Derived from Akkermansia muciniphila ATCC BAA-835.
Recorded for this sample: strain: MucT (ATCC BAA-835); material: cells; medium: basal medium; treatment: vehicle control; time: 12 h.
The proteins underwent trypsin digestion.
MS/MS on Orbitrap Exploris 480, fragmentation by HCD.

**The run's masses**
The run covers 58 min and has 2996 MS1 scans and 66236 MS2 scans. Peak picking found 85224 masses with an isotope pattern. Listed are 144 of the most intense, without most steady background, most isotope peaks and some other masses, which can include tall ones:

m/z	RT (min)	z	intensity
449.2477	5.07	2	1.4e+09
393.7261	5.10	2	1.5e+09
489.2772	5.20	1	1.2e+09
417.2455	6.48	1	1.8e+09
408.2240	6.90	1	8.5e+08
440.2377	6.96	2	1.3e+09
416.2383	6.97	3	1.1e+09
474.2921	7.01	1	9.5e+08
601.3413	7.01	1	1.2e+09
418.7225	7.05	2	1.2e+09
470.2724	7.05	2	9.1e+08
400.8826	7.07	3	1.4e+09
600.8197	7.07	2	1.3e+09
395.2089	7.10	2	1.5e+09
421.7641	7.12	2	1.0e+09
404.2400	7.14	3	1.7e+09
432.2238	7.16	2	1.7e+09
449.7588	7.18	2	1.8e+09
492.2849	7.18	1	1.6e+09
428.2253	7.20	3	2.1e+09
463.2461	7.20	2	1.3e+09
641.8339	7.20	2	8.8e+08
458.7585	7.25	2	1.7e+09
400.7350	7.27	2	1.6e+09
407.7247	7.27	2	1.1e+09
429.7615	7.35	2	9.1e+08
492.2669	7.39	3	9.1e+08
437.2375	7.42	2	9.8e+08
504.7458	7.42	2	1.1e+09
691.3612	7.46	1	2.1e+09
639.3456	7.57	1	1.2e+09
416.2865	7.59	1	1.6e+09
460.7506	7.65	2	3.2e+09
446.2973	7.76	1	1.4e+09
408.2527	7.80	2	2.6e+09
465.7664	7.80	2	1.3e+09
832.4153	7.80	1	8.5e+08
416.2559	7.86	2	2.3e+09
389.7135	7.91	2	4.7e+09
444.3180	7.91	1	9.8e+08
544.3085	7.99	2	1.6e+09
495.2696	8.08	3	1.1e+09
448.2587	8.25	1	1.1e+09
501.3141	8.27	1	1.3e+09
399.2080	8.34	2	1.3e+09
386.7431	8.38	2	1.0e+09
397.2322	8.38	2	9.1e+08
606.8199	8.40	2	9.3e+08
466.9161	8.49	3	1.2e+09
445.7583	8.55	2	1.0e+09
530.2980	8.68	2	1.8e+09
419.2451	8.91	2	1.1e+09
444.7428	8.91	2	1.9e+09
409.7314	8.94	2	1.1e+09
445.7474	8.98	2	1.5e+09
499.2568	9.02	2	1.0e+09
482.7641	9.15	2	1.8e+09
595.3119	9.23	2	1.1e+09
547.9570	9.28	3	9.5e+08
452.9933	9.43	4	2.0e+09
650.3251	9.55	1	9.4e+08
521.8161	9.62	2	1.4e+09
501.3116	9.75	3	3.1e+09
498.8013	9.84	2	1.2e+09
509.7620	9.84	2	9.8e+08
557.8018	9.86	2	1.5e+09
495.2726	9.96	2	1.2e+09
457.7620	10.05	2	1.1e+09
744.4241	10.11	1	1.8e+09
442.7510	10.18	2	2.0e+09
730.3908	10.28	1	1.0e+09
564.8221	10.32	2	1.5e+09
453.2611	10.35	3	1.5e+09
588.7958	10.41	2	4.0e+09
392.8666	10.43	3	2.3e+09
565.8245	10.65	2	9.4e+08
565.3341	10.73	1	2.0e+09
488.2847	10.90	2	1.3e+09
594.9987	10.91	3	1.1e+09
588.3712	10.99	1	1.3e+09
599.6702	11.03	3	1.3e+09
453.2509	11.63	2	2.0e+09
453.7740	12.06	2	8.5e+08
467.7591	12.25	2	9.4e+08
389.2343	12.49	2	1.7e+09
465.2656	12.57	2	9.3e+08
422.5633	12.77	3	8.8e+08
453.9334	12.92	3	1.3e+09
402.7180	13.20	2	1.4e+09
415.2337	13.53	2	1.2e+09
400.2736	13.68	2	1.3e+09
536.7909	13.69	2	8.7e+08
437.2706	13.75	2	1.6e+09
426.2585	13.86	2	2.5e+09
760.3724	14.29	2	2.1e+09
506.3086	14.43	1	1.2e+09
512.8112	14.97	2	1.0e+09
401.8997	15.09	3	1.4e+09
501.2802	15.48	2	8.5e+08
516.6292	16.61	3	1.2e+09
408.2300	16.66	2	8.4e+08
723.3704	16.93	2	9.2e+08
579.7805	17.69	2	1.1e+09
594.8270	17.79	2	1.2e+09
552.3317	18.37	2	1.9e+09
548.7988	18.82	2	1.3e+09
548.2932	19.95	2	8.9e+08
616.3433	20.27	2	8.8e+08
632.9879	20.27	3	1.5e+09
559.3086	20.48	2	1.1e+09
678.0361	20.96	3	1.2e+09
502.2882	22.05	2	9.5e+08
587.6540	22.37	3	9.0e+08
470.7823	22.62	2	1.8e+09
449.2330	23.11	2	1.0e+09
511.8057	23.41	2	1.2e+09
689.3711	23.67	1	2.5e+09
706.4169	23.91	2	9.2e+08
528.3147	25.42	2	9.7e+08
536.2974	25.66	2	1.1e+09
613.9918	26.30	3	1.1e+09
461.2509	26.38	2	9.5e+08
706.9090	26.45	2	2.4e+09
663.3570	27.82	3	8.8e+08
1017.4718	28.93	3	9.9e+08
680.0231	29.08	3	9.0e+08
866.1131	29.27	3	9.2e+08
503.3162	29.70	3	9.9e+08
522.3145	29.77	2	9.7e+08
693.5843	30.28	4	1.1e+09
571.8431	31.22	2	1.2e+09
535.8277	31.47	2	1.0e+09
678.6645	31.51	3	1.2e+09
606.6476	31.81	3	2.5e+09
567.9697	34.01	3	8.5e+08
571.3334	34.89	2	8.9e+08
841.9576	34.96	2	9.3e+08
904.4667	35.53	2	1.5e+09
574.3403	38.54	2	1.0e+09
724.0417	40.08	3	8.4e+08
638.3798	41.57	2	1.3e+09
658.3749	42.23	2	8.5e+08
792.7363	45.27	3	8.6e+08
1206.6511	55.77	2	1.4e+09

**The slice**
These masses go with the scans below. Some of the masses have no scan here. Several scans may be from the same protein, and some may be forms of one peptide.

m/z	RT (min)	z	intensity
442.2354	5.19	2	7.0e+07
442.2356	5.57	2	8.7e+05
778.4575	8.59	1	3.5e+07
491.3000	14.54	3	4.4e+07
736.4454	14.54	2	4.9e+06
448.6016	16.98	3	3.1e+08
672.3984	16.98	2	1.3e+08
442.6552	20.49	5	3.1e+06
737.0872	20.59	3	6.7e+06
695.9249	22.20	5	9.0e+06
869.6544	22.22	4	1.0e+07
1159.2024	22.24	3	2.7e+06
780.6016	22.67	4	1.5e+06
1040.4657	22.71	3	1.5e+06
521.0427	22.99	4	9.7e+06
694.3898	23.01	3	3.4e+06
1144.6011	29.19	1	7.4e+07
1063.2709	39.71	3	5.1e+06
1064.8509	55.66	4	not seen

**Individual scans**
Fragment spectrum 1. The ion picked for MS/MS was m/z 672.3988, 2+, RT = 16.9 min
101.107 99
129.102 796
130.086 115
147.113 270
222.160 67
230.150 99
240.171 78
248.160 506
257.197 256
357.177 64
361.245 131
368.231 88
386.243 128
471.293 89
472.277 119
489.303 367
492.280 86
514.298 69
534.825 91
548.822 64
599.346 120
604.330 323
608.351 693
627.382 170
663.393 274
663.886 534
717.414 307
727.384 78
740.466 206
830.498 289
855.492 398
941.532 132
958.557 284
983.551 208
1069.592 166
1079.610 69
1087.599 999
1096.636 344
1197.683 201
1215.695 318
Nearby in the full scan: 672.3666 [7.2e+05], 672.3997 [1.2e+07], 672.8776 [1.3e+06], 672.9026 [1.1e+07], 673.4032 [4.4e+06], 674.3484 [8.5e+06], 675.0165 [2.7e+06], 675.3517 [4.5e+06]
Leading candidate: KKEQLIDQLTK
Reliability: high, 99%
Other candidates: none
Annotation: a(1) 101.107, y(1)-H2O 129.102, y(1)-NH3 130.086, y(1) 147.113, y(2)-H2O 230.150, b(2)-NH3 240.171, y(2) 248.160, b(2) 257.197, internal IDQ 357.177, y(3) 361.245, b(3)-H2O 368.231, b(3) 386.243, y(4)-H2O 471.293, y(4)-NH3 472.277, y(4) 489.303, b(8)²⁺ 492.280, b(4) 514.298, b(9)²⁺ 548.822, b(10)²⁺ 599.346, y(5) 604.330, y(10)²⁺ 608.351, b(5) 627.382, p-H2O²⁺ 663.393, p-NH3²⁺ 663.886, y(6) 717.414, b(6) 740.466, y(7) 830.498, b(7) 855.492, y(8)-NH3 941.532, y(8) 958.557, b(8) 983.551, y(9)-H2O 1069.592, b(9)-NH3 1079.610, y(9) 1087.599, b(9) 1096.636, b(10) 1197.683, y(10) 1215.695

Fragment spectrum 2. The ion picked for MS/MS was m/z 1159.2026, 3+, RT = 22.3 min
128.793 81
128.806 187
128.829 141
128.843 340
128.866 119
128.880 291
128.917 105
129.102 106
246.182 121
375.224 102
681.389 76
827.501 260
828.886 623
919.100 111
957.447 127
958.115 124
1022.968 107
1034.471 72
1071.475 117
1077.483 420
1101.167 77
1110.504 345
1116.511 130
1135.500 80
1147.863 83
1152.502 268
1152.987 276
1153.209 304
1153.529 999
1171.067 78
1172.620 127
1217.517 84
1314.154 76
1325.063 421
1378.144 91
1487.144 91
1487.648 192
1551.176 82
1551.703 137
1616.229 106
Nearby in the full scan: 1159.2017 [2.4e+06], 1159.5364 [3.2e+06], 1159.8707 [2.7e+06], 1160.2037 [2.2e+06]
Leading candidate: FTELDDEREHRLDQMESGDESEPGGLKEVK
Reliability: fairly high, 90%
Other candidates: none
Annotation: y(1)-H2O 129.102, y(2) 246.182, y(3) 375.224, y(8) 827.501, b(13)²⁺ 828.886, b(16)²⁺ 1022.968, b(9) 1135.500, b(19)²⁺ 1152.502, p-H2O³⁺ 1153.209, p-NH3³⁺ 1153.529, y(21)²⁺ 1171.067, y(11) 1172.620, b(22)²⁺ 1325.063, y(24)²⁺ 1378.144, b(26)²⁺ 1487.144, b(26)²⁺ isotope 1487.648, b(27)²⁺ 1551.176

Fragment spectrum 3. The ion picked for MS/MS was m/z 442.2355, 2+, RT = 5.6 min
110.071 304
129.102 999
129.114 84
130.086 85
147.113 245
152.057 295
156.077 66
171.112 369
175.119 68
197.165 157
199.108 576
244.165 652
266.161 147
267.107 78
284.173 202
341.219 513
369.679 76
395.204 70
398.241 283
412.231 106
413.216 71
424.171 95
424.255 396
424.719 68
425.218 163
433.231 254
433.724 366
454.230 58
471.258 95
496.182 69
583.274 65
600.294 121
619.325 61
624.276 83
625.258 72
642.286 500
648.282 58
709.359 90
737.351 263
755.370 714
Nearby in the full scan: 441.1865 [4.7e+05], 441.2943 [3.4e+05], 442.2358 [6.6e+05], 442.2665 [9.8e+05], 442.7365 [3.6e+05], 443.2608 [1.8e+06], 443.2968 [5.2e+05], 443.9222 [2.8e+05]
Leading candidate: KINDEHK
Reliability: high, 99%
Other candidates: none
Annotation: Imm-H 110.071, y(1)-H2O 129.102, y(1)-NH3 130.086, y(1) 147.113, y(2)-H2O 266.161, y(2) 284.173, y(6)-NH3²⁺ 369.679, y(3)-H2O 395.204, y(3) 413.216, p-H2O²⁺ 433.231, p-NH3²⁺ 433.724, b(4)-NH3 454.230, b(4) 471.258, internal NDEH 496.182, b(5)-NH3 583.274, b(5) 600.294, y(5)-H2O 624.276, y(5)-NH3 625.258, y(5) 642.286, y(6) 755.370

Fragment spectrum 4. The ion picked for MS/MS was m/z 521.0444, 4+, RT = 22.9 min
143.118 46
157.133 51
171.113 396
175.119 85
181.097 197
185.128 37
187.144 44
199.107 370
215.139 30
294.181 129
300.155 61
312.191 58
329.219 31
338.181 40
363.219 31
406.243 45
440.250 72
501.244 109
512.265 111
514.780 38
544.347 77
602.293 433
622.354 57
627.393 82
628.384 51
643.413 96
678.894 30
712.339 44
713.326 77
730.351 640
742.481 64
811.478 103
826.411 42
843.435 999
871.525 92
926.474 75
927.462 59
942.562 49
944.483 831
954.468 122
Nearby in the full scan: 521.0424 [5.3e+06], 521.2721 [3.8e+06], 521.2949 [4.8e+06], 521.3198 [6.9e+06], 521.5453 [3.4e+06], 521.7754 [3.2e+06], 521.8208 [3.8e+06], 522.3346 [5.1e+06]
Leading candidate: LALVHDHIEIEPSPIRNK
Reliability: low, 60%
Other candidates: none
Annotation: a(2) 157.133, b(2) 185.128, y(7)²⁺ 406.243, b(9)²⁺ 514.780, y(5) 627.393, y(7) 811.478
Probably mixed in: VAEVVGIGAVK [z=2] - b(2) 171.113, b(3) 300.155, y(6) 544.347, y(7) 643.413, y(8) 742.481, y(9) 871.525, y(10) 942.562

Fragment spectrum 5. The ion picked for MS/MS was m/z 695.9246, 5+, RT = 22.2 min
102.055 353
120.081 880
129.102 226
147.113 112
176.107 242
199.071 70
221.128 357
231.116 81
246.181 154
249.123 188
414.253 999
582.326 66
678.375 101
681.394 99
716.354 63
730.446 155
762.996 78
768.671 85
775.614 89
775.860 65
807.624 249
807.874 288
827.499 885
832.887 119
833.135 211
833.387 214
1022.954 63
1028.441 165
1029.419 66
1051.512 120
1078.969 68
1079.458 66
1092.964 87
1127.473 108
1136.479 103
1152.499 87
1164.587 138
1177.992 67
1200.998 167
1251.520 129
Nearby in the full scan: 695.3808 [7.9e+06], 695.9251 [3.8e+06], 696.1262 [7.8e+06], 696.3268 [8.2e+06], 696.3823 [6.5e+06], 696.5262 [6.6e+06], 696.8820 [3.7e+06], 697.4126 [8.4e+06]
Same neutral mass as scan 2, at another charge and at about the same time. Recurring here: that scan's b(16)²⁺, b(19)²⁺, y(2) and y(8).
Leading candidate: FTELDDEREHRLDQMESGDESEPGGLKEVK
Reliability: low, 60%
Other candidates: none
Annotation: Imm-E 102.055, Imm-F 120.081, y(1)-H2O 129.102, y(1) 147.113, a(2) 221.128, b(2)-H2O 231.116, y(2) 246.181, b(2) 249.123, y(8)²⁺ 414.253, internal PGGLKE 582.326, y(14)²⁺ 716.354, y(7) 730.446, b(19)³⁺ 768.671, y(8) 827.499, b(16)²⁺ 1022.954, b(19)²⁺ 1152.499, b(21)-H2O²⁺ 1251.520

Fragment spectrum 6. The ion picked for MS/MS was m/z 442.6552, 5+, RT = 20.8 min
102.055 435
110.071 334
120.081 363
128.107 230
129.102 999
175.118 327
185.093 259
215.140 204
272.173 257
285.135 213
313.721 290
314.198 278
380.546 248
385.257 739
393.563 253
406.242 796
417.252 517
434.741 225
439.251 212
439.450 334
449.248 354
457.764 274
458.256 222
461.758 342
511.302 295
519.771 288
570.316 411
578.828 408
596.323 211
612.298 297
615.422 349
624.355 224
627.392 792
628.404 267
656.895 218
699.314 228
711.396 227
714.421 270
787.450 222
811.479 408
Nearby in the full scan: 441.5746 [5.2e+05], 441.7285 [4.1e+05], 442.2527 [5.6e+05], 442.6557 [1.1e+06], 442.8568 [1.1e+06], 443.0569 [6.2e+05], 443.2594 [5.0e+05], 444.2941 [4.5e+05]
Leading candidate: KLALVHDHIEIEPSPIRNK
Reliability: fairly high, 90%
Other candidates: none
Annotation: Imm-E 102.055, Imm-H 110.071, y(1)-H2O 129.102, y(5)²⁺ 314.198, y(7)²⁺ 406.242, y(3) 417.252, p-NH3⁵⁺ 439.251, p-NH3⁵⁺ isotope 439.450, b(8)-NH3²⁺ 449.248, b(8)²⁺ 457.764, y(8)-H2O²⁺ 461.758, b(10)-NH3²⁺ 570.316, b(10)²⁺ 578.828, y(5) 627.392, y(6) 714.421, y(7) 811.479

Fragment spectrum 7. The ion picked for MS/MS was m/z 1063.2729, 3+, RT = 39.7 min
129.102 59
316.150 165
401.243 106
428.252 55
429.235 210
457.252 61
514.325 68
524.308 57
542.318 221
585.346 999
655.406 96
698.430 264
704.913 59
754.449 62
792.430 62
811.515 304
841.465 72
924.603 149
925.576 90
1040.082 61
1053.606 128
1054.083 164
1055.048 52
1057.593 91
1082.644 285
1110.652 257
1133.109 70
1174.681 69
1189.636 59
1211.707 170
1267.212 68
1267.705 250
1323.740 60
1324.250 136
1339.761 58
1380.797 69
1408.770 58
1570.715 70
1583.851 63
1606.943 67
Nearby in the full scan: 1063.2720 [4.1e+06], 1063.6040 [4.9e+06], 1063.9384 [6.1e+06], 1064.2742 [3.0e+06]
Leading candidate: LSDILLGEKIPLDVVNEQTGEIIIPANRK
Reliability: fairly high, 90%
Other candidates: none
Annotation: y(1)-H2O 129.102, b(3) 316.150, internal LGEK 428.252, b(4) 429.235, a(5) 514.325, b(5)-H2O 524.308, b(5) 542.318, y(5) 585.346, b(6) 655.406, y(6) 698.430, y(7) 811.515, b(8) 841.465, y(8) 924.603, p-NH3³⁺ 1057.593, b(10) 1082.644, y(10) 1110.652, y(11) 1211.707, y(23)²⁺ 1267.212, y(24)²⁺ 1323.740, y(24)²⁺ isotope 1324.250, y(12) 1339.761

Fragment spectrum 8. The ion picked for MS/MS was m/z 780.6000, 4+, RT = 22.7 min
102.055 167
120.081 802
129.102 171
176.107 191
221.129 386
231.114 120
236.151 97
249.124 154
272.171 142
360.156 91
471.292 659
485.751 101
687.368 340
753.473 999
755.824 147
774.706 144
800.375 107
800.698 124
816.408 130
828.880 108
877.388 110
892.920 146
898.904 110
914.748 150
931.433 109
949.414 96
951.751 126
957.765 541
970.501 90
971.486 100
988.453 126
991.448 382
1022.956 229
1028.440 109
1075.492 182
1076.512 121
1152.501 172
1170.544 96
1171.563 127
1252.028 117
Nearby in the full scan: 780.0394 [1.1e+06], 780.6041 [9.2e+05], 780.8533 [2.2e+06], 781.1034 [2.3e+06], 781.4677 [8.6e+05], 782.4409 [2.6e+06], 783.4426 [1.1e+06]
Relative to scan 2, this peptide measures about 356.22 Da lighter. Recurring here: scan 2's b(13)²⁺, b(16)²⁺ and b(19)²⁺. Shifted by that mass: that scan's y(8) to 471.292 (y(5) here), y(11) to 816.408 (y(8) here).
Leading candidate: FTELDDEREHRLDQMESGDESEPGGLK
Reliability: fairly high, 90%
Other candidates: none
Annotation: Imm-E 102.055, Imm-F 120.081, y(1)-H2O 129.102, a(2) 221.129, b(2)-H2O 231.114, y(5)²⁺ 236.151, b(2) 249.124, b(3)-H2O 360.156, y(5) 471.292, y(7) 687.368, y(21)³⁺ 800.375, y(8) 816.408, b(13)²⁺ 828.880, b(14)²⁺ 892.920, y(24)³⁺ 914.748, y(9) 931.433, b(15)-H2O²⁺ 949.414, y(25)³⁺ 957.765, y(10) 988.453, y(26)³⁺ 991.448, b(16)²⁺ 1022.956, y(11) 1075.492, b(19)²⁺ 1152.501, b(21)-NH3²⁺ 1252.028

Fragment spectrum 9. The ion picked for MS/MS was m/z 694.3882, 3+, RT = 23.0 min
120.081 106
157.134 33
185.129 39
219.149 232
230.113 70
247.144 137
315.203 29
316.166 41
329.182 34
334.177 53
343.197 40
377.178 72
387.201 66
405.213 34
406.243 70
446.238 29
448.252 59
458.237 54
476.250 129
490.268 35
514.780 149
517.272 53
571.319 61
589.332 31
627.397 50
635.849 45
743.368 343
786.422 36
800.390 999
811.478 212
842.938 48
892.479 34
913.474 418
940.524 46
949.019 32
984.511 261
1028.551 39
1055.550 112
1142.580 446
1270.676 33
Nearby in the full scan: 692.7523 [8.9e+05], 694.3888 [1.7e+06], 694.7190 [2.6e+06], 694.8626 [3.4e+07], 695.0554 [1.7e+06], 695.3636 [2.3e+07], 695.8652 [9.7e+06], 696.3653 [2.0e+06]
Against scan 6, this peptide measures about 128.10 Da lighter. Recurring here: that scan's y(5), y(7) and y(7)²⁺. Moved by the same mass, divided by the ion's charge: that scan's b(10)²⁺ to 514.780 (b(9)²⁺ here).
Leading candidate: LALVHDHIEIEPSPIRNK
Reliability: fairly high, 90%
Other candidates: none
Annotation: a(2) 157.134, b(2) 185.129, y(7)²⁺ 406.243, b(9)²⁺ 514.780, b(10)²⁺ 571.319, y(5) 627.397, b(11)²⁺ 635.849, b(7) 786.422, y(7) 811.478, y(14)²⁺ 842.938, y(15)²⁺ 892.479, y(8) 940.524, y(16)²⁺ 949.019, b(9) 1028.551, b(11) 1270.676
Probably mixed in: FVSAAIGPEAEAAR [z=2] - b(2) 247.144, b(3) 334.177, b(4) 405.213, y(4) 446.238, b(5) 476.250, y(5) 517.272, b(6) 589.332, y(7) 743.368, y(8) 800.390, y(9) 913.474, y(10) 984.511, y(11) 1055.550, y(12) 1142.580

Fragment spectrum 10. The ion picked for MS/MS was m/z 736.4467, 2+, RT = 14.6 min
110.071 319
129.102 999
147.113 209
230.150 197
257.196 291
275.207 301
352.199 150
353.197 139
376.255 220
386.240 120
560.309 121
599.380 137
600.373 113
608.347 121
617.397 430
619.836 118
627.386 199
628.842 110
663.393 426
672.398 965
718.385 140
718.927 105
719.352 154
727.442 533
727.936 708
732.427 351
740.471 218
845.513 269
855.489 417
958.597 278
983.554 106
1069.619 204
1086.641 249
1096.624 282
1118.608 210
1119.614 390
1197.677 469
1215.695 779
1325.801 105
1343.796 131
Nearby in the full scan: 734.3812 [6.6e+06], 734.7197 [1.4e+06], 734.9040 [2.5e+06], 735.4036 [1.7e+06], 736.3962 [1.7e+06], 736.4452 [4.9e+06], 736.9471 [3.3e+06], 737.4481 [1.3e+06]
Against scan 1, this peptide measures about 128.10 Da heavier. Shared peaks include that scan's b(3), b(5), b(6), b(7), b(8), b(9), b(10) and y(1). Moved by the same mass, divided by the ion's charge: scan 1's b(10)²⁺ to 663.393 (b(11)²⁺ here), y(2) to 376.255 (y(3) here), y(4) to 617.397 (y(5) here), y(5) to 732.427 (y(6) here), y(6) to 845.513 (y(7) here).
Leading candidate: KKEQLIDQLTKK
Reliability: high, 99%
Other candidates: none
Annotation: y(1)-H2O 129.102, y(1) 147.113, internal TK 230.150, b(2) 257.196, y(2) 275.207, y(3) 376.255, b(3) 386.240, y(5)-H2O 599.380, y(5)-NH3 600.373, y(10)²⁺ 608.347, y(5) 617.397, b(5) 627.386, b(11)²⁺ 663.393, y(11)²⁺ 672.398, p-H2O²⁺ 727.442, p-NH3²⁺ 727.936, y(6) 732.427, b(6) 740.471, y(7) 845.513, b(7) 855.489, y(8) 958.597, b(8) 983.554, y(9)-NH3 1069.619, y(9) 1086.641, b(9) 1096.624, b(10) 1197.677, y(10) 1215.695, b(11) 1325.801, y(11) 1343.796

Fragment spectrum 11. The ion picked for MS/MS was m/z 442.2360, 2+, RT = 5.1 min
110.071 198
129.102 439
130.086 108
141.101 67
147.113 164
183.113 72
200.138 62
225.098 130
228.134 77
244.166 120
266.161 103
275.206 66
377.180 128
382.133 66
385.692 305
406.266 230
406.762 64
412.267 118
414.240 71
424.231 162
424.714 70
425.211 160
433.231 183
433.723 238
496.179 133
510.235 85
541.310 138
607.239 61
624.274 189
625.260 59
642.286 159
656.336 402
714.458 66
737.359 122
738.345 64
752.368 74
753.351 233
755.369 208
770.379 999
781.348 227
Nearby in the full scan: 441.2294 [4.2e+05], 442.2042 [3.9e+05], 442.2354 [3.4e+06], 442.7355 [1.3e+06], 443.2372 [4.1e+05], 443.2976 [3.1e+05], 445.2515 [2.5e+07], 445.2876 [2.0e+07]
Leading candidate: INDEHKK
Reliability: high, 99%
Other candidates: none
Annotation: Imm-H 110.071, y(1)-H2O 129.102, y(1)-NH3 130.086, y(1) 147.113, a(2) 200.138, b(2) 228.134, internal HK 266.161, y(2) 275.206, y(6)-NH3²⁺ 377.180, internal DEH 382.133, y(6)²⁺ 385.692, y(3) 412.267, p-H2O²⁺ 433.231, p-NH3²⁺ 433.723, internal NDEH 496.179, y(4) 541.310, y(5) 656.336, b(6) 737.359, y(6)-H2O 752.368, y(6)-NH3 753.351, y(6) 770.379

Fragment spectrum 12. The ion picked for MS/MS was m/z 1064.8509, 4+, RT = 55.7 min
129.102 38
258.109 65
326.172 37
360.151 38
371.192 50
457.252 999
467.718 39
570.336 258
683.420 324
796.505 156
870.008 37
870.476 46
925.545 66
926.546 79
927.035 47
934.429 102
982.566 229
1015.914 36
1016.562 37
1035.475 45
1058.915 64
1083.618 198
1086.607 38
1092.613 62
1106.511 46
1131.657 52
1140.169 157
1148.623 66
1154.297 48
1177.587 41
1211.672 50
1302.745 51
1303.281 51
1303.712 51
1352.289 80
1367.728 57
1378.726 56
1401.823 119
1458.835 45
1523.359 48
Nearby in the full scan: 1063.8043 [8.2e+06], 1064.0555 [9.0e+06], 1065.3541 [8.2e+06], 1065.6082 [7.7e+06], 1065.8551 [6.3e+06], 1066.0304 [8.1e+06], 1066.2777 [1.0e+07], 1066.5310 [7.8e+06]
Leading candidate: EQLIDQLTKKLSDILLGEKIPLDVVNEQTGEIIIPANR
Reliability: fairly high, 90%
Other candidates: none
Annotation: b(2) 258.109, internal PLD 326.172, b(3) 371.192, y(4) 457.252, y(5) 570.336, y(6) 683.420, y(7) 796.505, b(15)²⁺ 870.008, y(8) 925.545, b(16)²⁺ 926.546, y(9) 982.566, b(27)³⁺ 1015.914, y(10) 1083.618, b(20)-NH3²⁺ 1131.657, b(20)²⁺ 1140.169, b(31)³⁺ 1154.297, y(11) 1211.672, b(23)²⁺ 1302.745, b(24)²⁺ 1352.289, b(25)²⁺ 1401.823, b(26)²⁺ 1458.835, b(27)²⁺ 1523.359

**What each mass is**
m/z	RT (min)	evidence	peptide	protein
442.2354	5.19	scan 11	INDEHKK	rpoB
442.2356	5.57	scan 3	KINDEHK	rpoB
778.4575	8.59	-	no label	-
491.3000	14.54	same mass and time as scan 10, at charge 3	KKEQLIDQLTKK	rpoB
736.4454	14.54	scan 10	KKEQLIDQLTKK	rpoB
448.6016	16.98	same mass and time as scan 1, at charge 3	KKEQLIDQLTK	rpoB
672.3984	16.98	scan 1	KKEQLIDQLTK	rpoB
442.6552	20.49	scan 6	KLALVHDHIEIEPSPIRNK	rpoB
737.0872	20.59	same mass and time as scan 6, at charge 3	KLALVHDHIEIEPSPIRNK	rpoB
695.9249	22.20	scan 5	FTELDDEREHRLDQMESGDESEPGGLKEVK (uncertain)	rpoB, if the peptide is right
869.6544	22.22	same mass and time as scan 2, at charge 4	FTELDDEREHRLDQMESGDESEPGGLKEVK	rpoB
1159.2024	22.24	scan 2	FTELDDEREHRLDQMESGDESEPGGLKEVK	rpoB
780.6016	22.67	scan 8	FTELDDEREHRLDQMESGDESEPGGLK	rpoB
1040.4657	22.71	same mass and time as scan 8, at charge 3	FTELDDEREHRLDQMESGDESEPGGLK	rpoB
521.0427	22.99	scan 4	LALVHDHIEIEPSPIRNK (uncertain)	rpoB, if the peptide is right
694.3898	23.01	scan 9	LALVHDHIEIEPSPIRNK	rpoB
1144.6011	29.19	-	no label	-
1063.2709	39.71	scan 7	LSDILLGEKIPLDVVNEQTGEIIIPANRK	rpoB
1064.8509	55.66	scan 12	EQLIDQLTKKLSDILLGEKIPLDVVNEQTGEIIIPANR	rpoB

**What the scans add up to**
- Scans 1, 2, 3, 6, 7, 8, 9, 10, 11 and 12: 10 peptides of DNA-directed RNA polymerase subunit beta (rpoB, B2UQY2). These scans cover residues 906-954, 962-980 and 992-1021 of its 1312 residues. Scans 4 and 5 may belong here too.